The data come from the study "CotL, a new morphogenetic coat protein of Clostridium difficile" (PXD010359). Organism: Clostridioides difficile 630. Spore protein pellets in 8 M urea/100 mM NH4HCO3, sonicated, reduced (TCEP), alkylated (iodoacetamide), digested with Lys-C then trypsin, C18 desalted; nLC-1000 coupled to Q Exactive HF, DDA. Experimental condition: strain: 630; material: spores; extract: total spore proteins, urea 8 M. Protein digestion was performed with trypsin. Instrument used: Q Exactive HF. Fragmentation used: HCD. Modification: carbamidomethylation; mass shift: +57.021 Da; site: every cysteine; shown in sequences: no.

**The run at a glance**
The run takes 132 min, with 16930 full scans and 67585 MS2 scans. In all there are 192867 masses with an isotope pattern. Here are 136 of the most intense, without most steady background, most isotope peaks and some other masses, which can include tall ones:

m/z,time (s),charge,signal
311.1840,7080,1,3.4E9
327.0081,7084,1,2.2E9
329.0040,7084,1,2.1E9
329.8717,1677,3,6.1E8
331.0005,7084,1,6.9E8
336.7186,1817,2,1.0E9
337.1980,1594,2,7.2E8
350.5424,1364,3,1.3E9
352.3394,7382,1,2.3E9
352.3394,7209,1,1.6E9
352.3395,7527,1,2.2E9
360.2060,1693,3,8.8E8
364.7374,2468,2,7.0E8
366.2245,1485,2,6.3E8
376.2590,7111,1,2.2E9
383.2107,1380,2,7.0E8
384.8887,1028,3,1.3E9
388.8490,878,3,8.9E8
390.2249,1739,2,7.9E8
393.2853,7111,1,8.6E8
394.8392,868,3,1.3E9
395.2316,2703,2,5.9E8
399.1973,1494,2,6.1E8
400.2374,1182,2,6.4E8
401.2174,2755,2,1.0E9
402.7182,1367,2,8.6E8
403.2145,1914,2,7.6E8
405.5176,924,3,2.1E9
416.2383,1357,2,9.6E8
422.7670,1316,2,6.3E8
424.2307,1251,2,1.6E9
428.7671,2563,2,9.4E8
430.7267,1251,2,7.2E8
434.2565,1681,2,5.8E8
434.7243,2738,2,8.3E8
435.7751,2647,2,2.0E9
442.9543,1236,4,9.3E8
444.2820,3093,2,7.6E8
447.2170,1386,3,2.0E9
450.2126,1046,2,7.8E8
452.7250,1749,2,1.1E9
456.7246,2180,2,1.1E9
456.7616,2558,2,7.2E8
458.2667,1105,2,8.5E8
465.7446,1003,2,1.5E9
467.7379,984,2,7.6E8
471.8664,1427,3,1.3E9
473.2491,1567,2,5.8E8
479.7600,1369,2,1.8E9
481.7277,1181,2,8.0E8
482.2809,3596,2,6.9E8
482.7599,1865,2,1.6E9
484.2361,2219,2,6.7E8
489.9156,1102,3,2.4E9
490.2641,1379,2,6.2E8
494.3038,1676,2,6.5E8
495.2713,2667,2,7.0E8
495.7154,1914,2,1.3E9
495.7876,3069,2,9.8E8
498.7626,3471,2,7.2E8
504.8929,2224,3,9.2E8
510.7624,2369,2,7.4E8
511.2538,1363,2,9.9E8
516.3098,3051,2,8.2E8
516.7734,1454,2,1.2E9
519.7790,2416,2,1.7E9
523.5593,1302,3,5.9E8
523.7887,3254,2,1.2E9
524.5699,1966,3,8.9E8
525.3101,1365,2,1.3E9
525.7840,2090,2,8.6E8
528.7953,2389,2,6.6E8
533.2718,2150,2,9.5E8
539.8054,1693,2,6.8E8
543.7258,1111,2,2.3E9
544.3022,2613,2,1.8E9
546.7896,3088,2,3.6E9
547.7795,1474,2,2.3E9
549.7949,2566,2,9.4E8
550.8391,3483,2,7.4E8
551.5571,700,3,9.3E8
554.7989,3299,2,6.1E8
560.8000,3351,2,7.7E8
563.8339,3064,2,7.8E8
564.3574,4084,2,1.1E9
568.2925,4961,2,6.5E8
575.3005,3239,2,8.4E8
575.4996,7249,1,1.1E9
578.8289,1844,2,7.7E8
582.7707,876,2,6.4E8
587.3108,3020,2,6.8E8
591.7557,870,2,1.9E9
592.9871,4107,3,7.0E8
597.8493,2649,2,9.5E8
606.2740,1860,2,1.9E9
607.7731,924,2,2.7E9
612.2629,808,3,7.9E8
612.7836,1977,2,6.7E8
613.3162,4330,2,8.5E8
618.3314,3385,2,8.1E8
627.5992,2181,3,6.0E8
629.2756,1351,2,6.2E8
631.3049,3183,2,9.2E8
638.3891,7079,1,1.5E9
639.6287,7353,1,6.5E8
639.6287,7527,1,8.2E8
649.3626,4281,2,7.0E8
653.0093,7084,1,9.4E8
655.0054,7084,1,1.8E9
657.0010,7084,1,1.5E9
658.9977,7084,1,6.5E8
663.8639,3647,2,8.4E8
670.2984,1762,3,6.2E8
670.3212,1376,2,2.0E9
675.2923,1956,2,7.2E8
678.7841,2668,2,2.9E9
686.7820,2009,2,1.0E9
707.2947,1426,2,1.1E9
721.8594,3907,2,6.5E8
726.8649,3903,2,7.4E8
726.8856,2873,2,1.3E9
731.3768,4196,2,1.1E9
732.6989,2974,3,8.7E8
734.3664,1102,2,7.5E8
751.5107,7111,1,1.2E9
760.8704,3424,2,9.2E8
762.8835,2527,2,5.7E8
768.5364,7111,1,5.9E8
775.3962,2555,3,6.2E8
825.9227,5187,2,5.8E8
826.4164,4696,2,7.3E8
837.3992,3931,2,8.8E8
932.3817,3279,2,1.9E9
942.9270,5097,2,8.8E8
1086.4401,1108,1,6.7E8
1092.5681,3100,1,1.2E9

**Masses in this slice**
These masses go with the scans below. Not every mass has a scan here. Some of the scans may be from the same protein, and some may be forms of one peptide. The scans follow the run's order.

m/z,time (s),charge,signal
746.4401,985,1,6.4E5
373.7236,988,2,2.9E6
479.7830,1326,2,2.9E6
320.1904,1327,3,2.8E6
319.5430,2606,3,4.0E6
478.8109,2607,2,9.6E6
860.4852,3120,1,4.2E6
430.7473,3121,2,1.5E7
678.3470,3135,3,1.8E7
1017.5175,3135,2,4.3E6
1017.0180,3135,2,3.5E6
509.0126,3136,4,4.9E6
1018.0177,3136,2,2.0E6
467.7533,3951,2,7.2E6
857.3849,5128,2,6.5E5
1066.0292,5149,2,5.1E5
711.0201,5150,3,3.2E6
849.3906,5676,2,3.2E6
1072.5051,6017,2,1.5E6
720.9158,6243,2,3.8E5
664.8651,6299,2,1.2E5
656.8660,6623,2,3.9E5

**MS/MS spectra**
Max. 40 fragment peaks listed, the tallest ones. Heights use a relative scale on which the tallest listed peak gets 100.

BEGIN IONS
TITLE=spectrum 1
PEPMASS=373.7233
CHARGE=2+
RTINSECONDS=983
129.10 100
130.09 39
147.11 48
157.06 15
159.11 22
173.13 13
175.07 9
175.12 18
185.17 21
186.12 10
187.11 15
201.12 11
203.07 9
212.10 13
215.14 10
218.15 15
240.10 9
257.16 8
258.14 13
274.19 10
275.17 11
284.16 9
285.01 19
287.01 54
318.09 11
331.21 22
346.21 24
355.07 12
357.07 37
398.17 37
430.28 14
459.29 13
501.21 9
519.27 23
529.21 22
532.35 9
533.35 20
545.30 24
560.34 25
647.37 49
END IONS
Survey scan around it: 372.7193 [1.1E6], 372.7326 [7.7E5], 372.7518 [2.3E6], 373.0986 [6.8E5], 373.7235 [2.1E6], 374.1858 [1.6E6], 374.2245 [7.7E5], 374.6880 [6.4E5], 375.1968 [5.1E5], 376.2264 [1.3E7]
Proposed sequence: VSTLAQK (confident, 99%)
Source protein: Glycine--tRNA ligase beta subunit (glyS, Q182B8)
Peak identities:
| m/z | ion |
|---|---|
| 147.11 | y1 |
| 275.17 | y2 |
| 346.21 | y3 |
| 459.29 | y4 |
| 560.34 | y5 |
| 647.37 | y6 |
| 187.11 | b2 |
| 129.10 | y1-H2O |
| 130.09 | y1-NH3 |
| 257.16 | y2-H2O |
| 258.14 | y2-NH3 |
| 159.11 | a2 |

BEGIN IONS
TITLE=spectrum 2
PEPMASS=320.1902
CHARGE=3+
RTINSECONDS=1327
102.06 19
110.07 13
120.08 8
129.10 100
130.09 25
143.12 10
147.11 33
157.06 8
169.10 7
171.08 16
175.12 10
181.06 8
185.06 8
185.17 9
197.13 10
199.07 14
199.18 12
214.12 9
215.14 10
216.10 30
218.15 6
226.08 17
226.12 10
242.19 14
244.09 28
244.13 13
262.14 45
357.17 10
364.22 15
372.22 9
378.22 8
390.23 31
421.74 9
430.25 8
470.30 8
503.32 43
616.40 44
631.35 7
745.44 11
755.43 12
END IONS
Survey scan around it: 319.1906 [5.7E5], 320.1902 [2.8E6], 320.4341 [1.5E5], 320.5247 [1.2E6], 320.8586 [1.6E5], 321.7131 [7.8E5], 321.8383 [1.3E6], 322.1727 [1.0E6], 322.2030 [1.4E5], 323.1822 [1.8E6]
Proposed sequence: VNELLKDK (confident, 99%)
Source protein: Glycine--tRNA ligase beta subunit (glyS, Q182B8)
Peak identities:
| m/z | ion |
|---|---|
| 147.11 | y1 |
| 262.14 | y2 |
| 390.23 | y3 |
| 503.32 | y4 |
| 616.40 | y5 |
| 745.44 | y6 |
| 430.25 | y7(2+) |
| 214.12 | b2 |
| 129.10 | y1-H2O |
| 130.09 | y1-NH3 |
| 244.13 | y2-H2O |
| 372.22 | y3-H2O |
| 364.22 | y6-H2O(2+) |
| 421.74 | y7-NH3(2+) |
| 216.10 | int NE-CO |
| 226.08 | int NE-H2O |
| 242.19 | int LK |
| 244.09 | int NE |
| 470.30 | int LLKD |
| 102.06 | Imm-E |

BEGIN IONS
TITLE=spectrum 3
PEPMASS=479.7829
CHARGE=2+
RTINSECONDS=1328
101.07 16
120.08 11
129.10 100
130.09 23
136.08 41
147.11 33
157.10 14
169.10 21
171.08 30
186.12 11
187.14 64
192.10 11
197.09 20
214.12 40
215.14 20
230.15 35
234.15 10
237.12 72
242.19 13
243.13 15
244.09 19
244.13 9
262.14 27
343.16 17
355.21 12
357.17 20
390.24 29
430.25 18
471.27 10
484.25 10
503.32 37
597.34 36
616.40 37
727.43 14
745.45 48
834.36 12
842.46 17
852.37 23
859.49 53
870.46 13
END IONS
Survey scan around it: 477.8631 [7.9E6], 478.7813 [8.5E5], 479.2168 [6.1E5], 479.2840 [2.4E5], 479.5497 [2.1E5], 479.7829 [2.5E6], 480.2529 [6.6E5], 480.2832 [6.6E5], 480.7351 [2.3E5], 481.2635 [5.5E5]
Same neutral mass as scan 2, in a different charge state and at about the same time. Shared peaks include scan 2's b2, y1, y2, y3, y4, y5, y6 and y7(2+).
Proposed sequence: VNELLKDK (confident, 99%)
Source protein: Glycine--tRNA ligase beta subunit (glyS, Q182B8)
Peak identities:
| m/z | ion |
|---|---|
| 147.11 | y1 |
| 262.14 | y2 |
| 390.24 | y3 |
| 503.32 | y4 |
| 616.40 | y5 |
| 745.45 | y6 |
| 859.49 | y7 |
| 430.25 | y7(2+) |
| 214.12 | b2 |
| 343.16 | b3 |
| 129.10 | y1-H2O |
| 130.09 | y1-NH3 |
| 244.13 | y2-H2O |
| 727.43 | y6-H2O |
| 842.46 | y7-NH3 |
| 197.09 | b2-NH3 |
| 186.12 | a2 |
| 471.27 | prec-NH3(2+) |
| 215.14 | int EL-CO |
| 242.19 | int LK |
| 243.13 | int EL |
| 244.09 | int NE |

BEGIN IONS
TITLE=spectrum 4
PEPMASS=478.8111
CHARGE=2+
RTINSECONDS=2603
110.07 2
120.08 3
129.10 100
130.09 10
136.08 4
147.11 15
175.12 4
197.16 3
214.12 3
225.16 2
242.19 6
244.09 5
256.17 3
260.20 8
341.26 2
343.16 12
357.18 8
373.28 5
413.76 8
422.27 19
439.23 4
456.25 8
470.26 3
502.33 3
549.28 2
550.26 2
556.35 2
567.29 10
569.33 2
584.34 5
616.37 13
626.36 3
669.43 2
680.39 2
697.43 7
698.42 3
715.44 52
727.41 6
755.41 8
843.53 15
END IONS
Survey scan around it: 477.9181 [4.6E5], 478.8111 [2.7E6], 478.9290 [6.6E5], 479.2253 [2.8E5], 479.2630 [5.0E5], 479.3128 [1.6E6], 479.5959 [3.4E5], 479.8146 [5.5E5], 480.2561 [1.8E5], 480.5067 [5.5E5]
Proposed sequence: IKVNELLK (confident, 99%)
Source protein: Glycine--tRNA ligase beta subunit (glyS, Q182B8)
Peak identities:
| m/z | ion |
|---|---|
| 147.11 | y1 |
| 260.20 | y2 |
| 373.28 | y3 |
| 502.33 | y4 |
| 616.37 | y5 |
| 715.44 | y6 |
| 843.53 | y7 |
| 422.27 | y7(2+) |
| 242.19 | b2 |
| 341.26 | b3 |
| 584.34 | b5 |
| 697.43 | b6 |
| 129.10 | y1-H2O |
| 130.09 | y1-NH3 |
| 413.76 | y7-NH3(2+) |
| 225.16 | b2-NH3 |
| 680.39 | b6-NH3 |
| 556.35 | a5 |
| 669.43 | a6 |
| 214.12 | int VN |
| 244.09 | int NE |
| 343.16 | int VNE |
| 357.18 | int NEL |
| 456.25 | int VNEL |
| 470.26 | int NELL |

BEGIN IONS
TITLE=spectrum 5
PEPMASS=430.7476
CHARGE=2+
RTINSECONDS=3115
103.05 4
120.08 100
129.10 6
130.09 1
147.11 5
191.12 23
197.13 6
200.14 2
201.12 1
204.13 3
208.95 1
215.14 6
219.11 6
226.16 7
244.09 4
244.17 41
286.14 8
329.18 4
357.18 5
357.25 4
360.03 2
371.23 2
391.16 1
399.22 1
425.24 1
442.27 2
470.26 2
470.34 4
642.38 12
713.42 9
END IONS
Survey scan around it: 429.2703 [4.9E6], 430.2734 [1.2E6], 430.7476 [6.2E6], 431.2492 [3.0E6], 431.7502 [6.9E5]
Proposed sequence: FAGDILPK (confident, 99%)
Source protein: Glycine--tRNA ligase beta subunit (glyS, Q182B8)
Peak identities:
| m/z | ion |
|---|---|
| 147.11 | y1 |
| 244.17 | y2 |
| 357.25 | y3 |
| 470.34 | y4 |
| 642.38 | y6 |
| 713.42 | y7 |
| 219.11 | b2 |
| 391.16 | b4 |
| 129.10 | y1-H2O |
| 130.09 | y1-NH3 |
| 226.16 | y2-H2O |
| 191.12 | a2 |
| 244.09 | int AGD |
| 286.14 | int GDI |
| 357.18 | int AGDI |
| 399.22 | int GDIL |
| 120.08 | Imm-F |

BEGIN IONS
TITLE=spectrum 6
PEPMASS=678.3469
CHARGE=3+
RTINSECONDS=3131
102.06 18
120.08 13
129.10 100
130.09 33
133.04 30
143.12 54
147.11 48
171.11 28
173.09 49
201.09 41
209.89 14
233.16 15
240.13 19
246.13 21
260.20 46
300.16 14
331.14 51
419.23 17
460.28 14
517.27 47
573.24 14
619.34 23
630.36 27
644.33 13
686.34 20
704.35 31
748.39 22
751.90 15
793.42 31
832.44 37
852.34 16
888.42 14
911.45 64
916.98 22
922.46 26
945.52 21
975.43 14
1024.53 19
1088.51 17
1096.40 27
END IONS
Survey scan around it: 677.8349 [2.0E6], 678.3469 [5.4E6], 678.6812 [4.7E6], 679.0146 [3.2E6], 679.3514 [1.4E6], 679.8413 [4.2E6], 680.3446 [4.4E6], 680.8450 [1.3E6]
Proposed sequence: AESDKIDESLLKEDAEIK (confident, 99%)
Source protein: Glycine--tRNA ligase beta subunit (glyS, Q182B8)
Peak identities:
| m/z | ion |
|---|---|
| 147.11 | y1 |
| 260.20 | y2 |
| 460.28 | y4 |
| 704.35 | y6 |
| 832.44 | y7 |
| 945.52 | y8 |
| 751.90 | y13(2+) |
| 916.98 | y16(2+) |
| 201.09 | b2 |
| 644.33 | b6 |
| 975.43 | b9 |
| 1088.51 | b10 |
| 129.10 | y1-H2O |
| 130.09 | y1-NH3 |
| 686.34 | y6-H2O |
| 173.09 | a2 |
| 102.06 | Imm-E |

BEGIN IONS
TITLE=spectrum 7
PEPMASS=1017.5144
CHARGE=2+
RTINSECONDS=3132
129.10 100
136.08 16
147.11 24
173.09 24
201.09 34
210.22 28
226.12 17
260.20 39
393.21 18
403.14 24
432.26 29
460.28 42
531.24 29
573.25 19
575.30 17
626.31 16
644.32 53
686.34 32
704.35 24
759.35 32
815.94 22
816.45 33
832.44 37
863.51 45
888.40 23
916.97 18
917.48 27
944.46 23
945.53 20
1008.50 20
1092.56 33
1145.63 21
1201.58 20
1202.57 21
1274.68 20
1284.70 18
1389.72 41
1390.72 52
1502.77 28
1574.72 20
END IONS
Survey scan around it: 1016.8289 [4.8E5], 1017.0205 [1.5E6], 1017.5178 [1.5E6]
Proposed sequence: AESDKIDESLLKEDAEIK as its M+1 isotope (confident, 99%)
Source protein: Glycine--tRNA ligase beta subunit (glyS, Q182B8)
Peak identities:
| m/z | ion |
|---|---|
| 147.11 | y1 |
| 260.20 | y2 |
| 460.28 | y4 |
| 575.30 | y5 |
| 704.35 | y6 |
| 832.44 | y7 |
| 945.53 | y8 |
| 1145.63 | y10 |
| 1274.68 | y11 |
| 1389.72 | y12 |
| 1502.77 | y13 |
| 815.94 | y14(2+) |
| 916.97 | y16(2+) |
| 201.09 | b2 |
| 403.14 | b4 |
| 531.24 | b5 |
| 644.32 | b6 |
| 759.35 | b7 |
| 888.40 | b8 |
| 1201.58 | b11 |
| 129.10 | y1-H2O |
| 686.34 | y6-H2O |
| 626.31 | b6-H2O |
| 173.09 | a2 |
| 1008.50 | prec-NH3(2+) |
| 816.45 | y14(2+) isotope |
| 917.48 | y16(2+) isotope |
| 1390.72 | y12 isotope |

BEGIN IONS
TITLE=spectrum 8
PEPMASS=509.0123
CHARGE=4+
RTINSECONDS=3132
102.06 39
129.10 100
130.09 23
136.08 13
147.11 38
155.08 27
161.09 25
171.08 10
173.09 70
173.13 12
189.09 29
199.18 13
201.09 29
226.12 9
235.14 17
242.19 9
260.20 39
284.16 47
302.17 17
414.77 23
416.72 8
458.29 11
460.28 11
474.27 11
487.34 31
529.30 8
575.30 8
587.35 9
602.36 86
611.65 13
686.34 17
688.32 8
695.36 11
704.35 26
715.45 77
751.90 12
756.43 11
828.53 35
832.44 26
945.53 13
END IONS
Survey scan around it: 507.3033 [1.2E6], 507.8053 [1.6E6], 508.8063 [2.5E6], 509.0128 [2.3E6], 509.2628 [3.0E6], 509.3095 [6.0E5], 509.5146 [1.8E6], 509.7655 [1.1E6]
Same neutral mass as scan 6, in a different charge state and at about the same time. The peaks in common include scan 6's b2, y1, y2, y4, y6, y7, y8 and y13(2+).
Proposed sequence: AESDKIDESLLKEDAEIK (confident, 99%)
Source protein: Glycine--tRNA ligase beta subunit (glyS, Q182B8)
Peak identities:
| m/z | ion |
|---|---|
| 147.11 | y1 |
| 260.20 | y2 |
| 460.28 | y4 |
| 575.30 | y5 |
| 704.35 | y6 |
| 832.44 | y7 |
| 416.72 | y7(2+) |
| 945.53 | y8 |
| 695.36 | y12(2+) |
| 751.90 | y13(2+) |
| 611.65 | y16(3+) |
| 201.09 | b2 |
| 129.10 | y1-H2O |
| 130.09 | y1-NH3 |
| 242.19 | y2-H2O |
| 686.34 | y6-H2O |
| 173.09 | a2 |
| 102.06 | Imm-E |
Probable second peptide in the scan: TSLLDAIRK [z=2] - b2 189.09, b3 302.17, y4 487.34, y5 602.36, y6 715.45, y7 828.53

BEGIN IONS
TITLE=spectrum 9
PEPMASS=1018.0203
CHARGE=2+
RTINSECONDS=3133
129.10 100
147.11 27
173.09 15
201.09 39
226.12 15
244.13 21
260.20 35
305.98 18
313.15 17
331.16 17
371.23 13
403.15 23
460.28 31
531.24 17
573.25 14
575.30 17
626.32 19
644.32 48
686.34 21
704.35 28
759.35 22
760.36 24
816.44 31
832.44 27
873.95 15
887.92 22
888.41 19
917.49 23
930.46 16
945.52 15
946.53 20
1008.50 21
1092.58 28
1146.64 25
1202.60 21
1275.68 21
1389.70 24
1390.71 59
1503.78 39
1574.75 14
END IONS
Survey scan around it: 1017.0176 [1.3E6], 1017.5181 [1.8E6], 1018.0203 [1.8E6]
Proposed sequence: AESDKIDESLLKEDAEIK as its M+2 isotope (confident, 99%)
Source protein: Glycine--tRNA ligase beta subunit (glyS, Q182B8)
Peak identities:
| m/z | ion |
|---|---|
| 147.11 | y1 |
| 260.20 | y2 |
| 460.28 | y4 |
| 575.30 | y5 |
| 704.35 | y6 |
| 832.44 | y7 |
| 945.52 | y8 |
| 1389.70 | y12 |
| 201.09 | b2 |
| 403.15 | b4 |
| 531.24 | b5 |
| 644.32 | b6 |
| 759.35 | b7 |
| 129.10 | y1-H2O |
| 371.23 | y3-H2O |
| 686.34 | y6-H2O |
| 626.32 | b6-H2O |
| 173.09 | a2 |
| 1008.50 | prec-NH3(2+) |
| 244.13 | int DK |
| 313.15 | int SDK-H2O |
| 331.16 | int SDK |
| 760.36 | b7 isotope |
| 946.53 | y8 isotope |

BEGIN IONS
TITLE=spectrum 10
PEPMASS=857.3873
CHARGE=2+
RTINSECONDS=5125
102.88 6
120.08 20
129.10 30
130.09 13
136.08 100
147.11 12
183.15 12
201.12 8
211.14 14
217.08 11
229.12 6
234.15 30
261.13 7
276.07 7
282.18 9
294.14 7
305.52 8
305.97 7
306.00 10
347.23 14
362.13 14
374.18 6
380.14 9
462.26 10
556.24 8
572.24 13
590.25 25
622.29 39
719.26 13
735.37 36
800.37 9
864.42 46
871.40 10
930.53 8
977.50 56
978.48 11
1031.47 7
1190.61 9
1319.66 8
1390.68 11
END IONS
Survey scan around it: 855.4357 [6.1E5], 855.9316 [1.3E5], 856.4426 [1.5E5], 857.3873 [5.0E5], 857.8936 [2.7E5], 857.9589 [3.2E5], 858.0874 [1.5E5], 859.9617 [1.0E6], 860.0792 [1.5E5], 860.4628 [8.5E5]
Proposed sequence: (pyro)-QVYDTM(ox)LEICDLSK (confident, 99%)
Source protein: Glycine--tRNA ligase beta subunit (glyS, Q182B8)
Peak identities:
| m/z | ion |
|---|---|
| 147.11 | y1 |
| 234.15 | y2 |
| 347.23 | y3 |
| 462.26 | y4 |
| 622.29 | y5 |
| 735.37 | y6 |
| 864.42 | y7 |
| 977.50 | y8 |
| 374.18 | b3 |
| 590.25 | b5 |
| 129.10 | y1-H2O |
| 130.09 | y1-NH3 |
| 572.24 | b5-H2O |
| 719.26 | b6-H2O |
| 201.12 | int LS |
| 217.08 | int DT |
| 229.12 | int DL |
| 261.13 | int M(ox)L |
| 276.07 | int CD |
| 136.08 | Imm-Y |

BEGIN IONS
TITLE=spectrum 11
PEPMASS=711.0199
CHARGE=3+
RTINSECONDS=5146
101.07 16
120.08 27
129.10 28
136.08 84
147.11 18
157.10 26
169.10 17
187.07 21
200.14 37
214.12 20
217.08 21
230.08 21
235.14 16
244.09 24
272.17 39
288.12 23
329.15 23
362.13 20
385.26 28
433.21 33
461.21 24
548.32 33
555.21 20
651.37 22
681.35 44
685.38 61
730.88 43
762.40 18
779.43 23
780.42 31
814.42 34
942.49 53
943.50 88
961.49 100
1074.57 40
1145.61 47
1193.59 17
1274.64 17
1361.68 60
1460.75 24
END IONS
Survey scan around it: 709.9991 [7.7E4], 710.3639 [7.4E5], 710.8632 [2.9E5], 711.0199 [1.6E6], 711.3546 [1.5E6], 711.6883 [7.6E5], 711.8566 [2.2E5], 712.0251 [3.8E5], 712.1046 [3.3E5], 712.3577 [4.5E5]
Proposed sequence: VGGENDVVSEAIFEHYLPR (confident, 99%)
Source protein: Glycine--tRNA ligase beta subunit (glyS, Q182B8)
Peak identities:
| m/z | ion |
|---|---|
| 272.17 | y2 |
| 385.26 | y3 |
| 548.32 | y4 |
| 685.38 | y5 |
| 814.42 | y6 |
| 961.49 | y7 |
| 1074.57 | y8 |
| 1145.61 | y9 |
| 1274.64 | y10 |
| 1361.68 | y11 |
| 681.35 | y11(2+) |
| 1460.75 | y12 |
| 730.88 | y12(2+) |
| 780.42 | y13(2+) |
| 157.10 | b2 |
| 214.12 | b3 |
| 555.21 | b6-NH3 |
| 129.10 | a2 |
| 187.07 | int GE |
| 217.08 | int SE |
| 230.08 | int ND |
| 244.09 | int EN |
| 288.12 | int SEA |
| 329.15 | int NDV |
| 120.08 | Imm-F |
| 136.08 | Imm-Y |

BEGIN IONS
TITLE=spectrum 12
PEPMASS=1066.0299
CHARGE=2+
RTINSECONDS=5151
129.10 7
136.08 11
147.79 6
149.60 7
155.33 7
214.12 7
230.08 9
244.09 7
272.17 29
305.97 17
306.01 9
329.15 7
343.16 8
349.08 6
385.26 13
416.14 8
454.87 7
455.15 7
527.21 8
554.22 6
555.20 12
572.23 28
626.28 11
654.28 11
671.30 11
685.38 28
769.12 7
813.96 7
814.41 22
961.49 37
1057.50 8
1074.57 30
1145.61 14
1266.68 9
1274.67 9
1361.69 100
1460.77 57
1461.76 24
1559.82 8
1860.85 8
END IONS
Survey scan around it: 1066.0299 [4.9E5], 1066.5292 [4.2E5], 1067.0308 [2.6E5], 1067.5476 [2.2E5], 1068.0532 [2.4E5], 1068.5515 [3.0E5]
The same neutral mass as scan 11, at another charge and at about the same time. Recurring here: that scan's y5, y6, y7, y8, y9, y10, y11 and y12.
Proposed sequence: VGGENDVVSEAIFEHYLPR (confident, 99%)
Source protein: Glycine--tRNA ligase beta subunit (glyS, Q182B8)
Peak identities:
| m/z | ion |
|---|---|
| 272.17 | y2 |
| 385.26 | y3 |
| 685.38 | y5 |
| 814.41 | y6 |
| 961.49 | y7 |
| 1074.57 | y8 |
| 1145.61 | y9 |
| 1274.67 | y10 |
| 1361.69 | y11 |
| 1460.77 | y12 |
| 1559.82 | y13 |
| 214.12 | b3 |
| 343.16 | b4 |
| 572.23 | b6 |
| 671.30 | b7 |
| 1057.50 | b11 |
| 554.22 | b6-H2O |
| 555.20 | b6-NH3 |
| 654.28 | b7-NH3 |
| 129.10 | a2 |
| 230.08 | int ND |
| 244.09 | int EN |
| 329.15 | int NDV |
| 416.14 | int GEND |
| 136.08 | Imm-Y |

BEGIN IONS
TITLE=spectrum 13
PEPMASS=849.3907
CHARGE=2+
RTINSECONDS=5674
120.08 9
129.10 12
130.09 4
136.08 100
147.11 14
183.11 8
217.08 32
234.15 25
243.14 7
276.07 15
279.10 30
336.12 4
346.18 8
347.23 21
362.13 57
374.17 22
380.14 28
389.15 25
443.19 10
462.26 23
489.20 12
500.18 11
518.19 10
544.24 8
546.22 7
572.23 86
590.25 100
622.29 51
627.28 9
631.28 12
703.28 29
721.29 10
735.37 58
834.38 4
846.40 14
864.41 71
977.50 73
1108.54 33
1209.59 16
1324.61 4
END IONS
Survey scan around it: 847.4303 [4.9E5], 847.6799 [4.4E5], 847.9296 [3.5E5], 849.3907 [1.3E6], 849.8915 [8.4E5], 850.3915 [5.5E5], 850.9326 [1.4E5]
Compared with scan 10, this peptide measures about 15.99 Da lighter. The peaks in common include scan 10's y1, y2, y3, y4, y5, y6, y7 and y8.
Proposed sequence: (pyro)-QVYDTMLEICDLSK (confident, 99%)
Source protein: Glycine--tRNA ligase beta subunit (glyS, Q182B8)
Peak identities:
| m/z | ion |
|---|---|
| 147.11 | y1 |
| 234.15 | y2 |
| 347.23 | y3 |
| 462.26 | y4 |
| 622.29 | y5 |
| 735.37 | y6 |
| 864.41 | y7 |
| 977.50 | y8 |
| 1108.54 | y9 |
| 1209.59 | y10 |
| 1324.61 | y11 |
| 374.17 | b3 |
| 489.20 | b4 |
| 590.25 | b5 |
| 721.29 | b6 |
| 834.38 | b7 |
| 129.10 | y1-H2O |
| 130.09 | y1-NH3 |
| 846.40 | y7-H2O |
| 572.23 | b5-H2O |
| 703.28 | b6-H2O |
| 183.11 | a2 |
| 346.18 | a3 |
| 217.08 | int DT |
| 243.14 | int LE |
| 276.07 | int CD |
| 279.10 | int YD |
| 362.13 | int YDT-H2O |
| 380.14 | int YDT |
| 389.15 | int ICD |
| 518.19 | int EICD |
| 136.08 | Imm-Y |

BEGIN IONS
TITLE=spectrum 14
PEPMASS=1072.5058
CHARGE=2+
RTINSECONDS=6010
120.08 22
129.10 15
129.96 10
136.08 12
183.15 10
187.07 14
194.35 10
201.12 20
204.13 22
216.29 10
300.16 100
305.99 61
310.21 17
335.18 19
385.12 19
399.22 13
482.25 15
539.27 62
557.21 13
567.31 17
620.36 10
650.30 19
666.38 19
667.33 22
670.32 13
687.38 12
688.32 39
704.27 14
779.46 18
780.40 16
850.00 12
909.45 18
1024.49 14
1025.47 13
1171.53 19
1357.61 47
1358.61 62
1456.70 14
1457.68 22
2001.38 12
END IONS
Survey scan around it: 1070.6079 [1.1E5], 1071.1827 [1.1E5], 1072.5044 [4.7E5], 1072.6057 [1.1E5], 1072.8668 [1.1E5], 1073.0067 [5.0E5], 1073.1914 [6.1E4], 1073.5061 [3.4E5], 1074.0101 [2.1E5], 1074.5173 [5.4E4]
Proposed sequence: ADLVTGMVGEFDELQGFMGK (confident, 99%)
Source protein: Glycine--tRNA ligase beta subunit (glyS, Q182B8)
Peak identities:
| m/z | ion |
|---|---|
| 204.13 | y2 |
| 335.18 | y3 |
| 482.25 | y4 |
| 539.27 | y5 |
| 667.33 | y6 |
| 780.40 | y7 |
| 909.45 | y8 |
| 1024.49 | y9 |
| 1171.53 | y10 |
| 1357.61 | y12 |
| 1456.70 | y13 |
| 187.07 | b2 |
| 300.16 | b3 |
| 399.22 | b4 |
| 688.32 | b7 |
| 129.10 | y1-H2O |
| 650.30 | y6-NH3 |
| 670.32 | b7-H2O |
| 201.12 | int VT |
| 120.08 | Imm-F |
| 1358.61 | y12 isotope |

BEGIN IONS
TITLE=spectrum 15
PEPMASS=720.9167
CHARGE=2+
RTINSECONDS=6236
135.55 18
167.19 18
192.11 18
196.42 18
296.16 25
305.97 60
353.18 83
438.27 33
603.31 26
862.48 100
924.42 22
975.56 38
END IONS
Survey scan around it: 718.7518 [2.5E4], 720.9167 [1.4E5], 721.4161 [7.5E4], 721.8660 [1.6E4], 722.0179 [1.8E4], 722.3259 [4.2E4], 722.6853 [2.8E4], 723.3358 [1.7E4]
Proposed sequence: (pyro)-QALGILSILMDRK (fairly confident, 90%)
Source protein: Glycine--tRNA ligase beta subunit (glyS, Q182B8)
Peak identities:
| m/z | ion |
|---|---|
| 862.48 | y7 |
| 975.56 | y8 |
| 296.16 | b3 |
| 353.18 | b4 |

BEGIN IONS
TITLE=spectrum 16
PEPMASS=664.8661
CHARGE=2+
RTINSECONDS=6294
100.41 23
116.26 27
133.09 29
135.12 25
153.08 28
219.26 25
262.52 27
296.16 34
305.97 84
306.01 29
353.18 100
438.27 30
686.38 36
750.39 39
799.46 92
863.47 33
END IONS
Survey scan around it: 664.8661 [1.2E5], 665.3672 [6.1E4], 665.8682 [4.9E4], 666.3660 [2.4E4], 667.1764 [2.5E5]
Compared with scan 15, the neutral mass is about 112.10 Da lighter. Recurring here: that scan's b3 and b4. Shifted by that mass: scan 15's y7 to 750.39 (y6 here), y8 to 863.47 (y7 here).
Proposed sequence: (pyro)-QALGILSILM(ox)DR (fairly confident, 90%)
Source protein: Glycine--tRNA ligase beta subunit (glyS, Q182B8)
Peak identities:
| m/z | ion |
|---|---|
| 750.39 | y6 |
| 863.47 | y7 |
| 296.16 | b3 |
| 353.18 | b4 |
| 799.46 | y7-CH4SO |

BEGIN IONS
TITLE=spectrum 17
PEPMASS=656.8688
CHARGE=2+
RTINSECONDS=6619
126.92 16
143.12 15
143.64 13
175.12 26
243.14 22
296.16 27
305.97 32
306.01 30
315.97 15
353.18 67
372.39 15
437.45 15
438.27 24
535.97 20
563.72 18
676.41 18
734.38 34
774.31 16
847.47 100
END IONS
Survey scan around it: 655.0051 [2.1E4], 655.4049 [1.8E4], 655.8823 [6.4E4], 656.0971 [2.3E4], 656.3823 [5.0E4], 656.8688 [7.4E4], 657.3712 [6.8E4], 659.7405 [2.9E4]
Relative to scan 16, the neutral mass is about 15.99 Da lighter. Recurring here: scan 16's b3 and b4. Shifted by that mass: scan 16's y6 to 734.38, y7 to 847.47.
Proposed sequence: (pyro)-QALGILSILMDR (fairly confident, 90%)
Source protein: Glycine--tRNA ligase beta subunit (glyS, Q182B8)
Peak identities:
| m/z | ion |
|---|---|
| 175.12 | y1 |
| 734.38 | y6 |
| 847.47 | y7 |
| 296.16 | b3 |
| 353.18 | b4 |

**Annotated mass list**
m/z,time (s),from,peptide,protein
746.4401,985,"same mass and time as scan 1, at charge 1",VSTLAQK,glyS
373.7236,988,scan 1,VSTLAQK,glyS
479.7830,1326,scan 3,VNELLKDK,glyS
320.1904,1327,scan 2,VNELLKDK,glyS
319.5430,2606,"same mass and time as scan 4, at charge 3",IKVNELLK,glyS
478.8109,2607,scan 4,IKVNELLK,glyS
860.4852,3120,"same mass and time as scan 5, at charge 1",FAGDILPK,glyS
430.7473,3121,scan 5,FAGDILPK,glyS
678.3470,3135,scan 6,AESDKIDESLLKEDAEIK,glyS
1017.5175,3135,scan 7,AESDKIDESLLKEDAEIK as its M+1 isotope,glyS
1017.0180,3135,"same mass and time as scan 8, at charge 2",AESDKIDESLLKEDAEIK,glyS
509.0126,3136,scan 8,AESDKIDESLLKEDAEIK,glyS
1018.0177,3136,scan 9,AESDKIDESLLKEDAEIK as its M+2 isotope,glyS
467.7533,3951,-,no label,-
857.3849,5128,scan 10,(pyro)-QVYDTM(ox)LEICDLSK,glyS
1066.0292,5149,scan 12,VGGENDVVSEAIFEHYLPR,glyS
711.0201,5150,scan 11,VGGENDVVSEAIFEHYLPR,glyS
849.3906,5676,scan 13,(pyro)-QVYDTMLEICDLSK,glyS
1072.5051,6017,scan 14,ADLVTGMVGEFDELQGFMGK,glyS
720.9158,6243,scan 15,(pyro)-QALGILSILMDRK,glyS
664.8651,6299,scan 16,(pyro)-QALGILSILM(ox)DR,glyS
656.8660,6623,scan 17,(pyro)-QALGILSILMDR,glyS

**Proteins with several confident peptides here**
- Scans 1, 2, 3, 4, 5, 6, 7, 8, 9, 10, 11, 12, 13, 14, 15, 16 and 17: 10 peptides of Glycine--tRNA ligase beta subunit (glyS, Q182B8). These scans cover residues 394-413, 418-444, 482-494, 586-610, 620-629 and 671-684 of its 688 residues.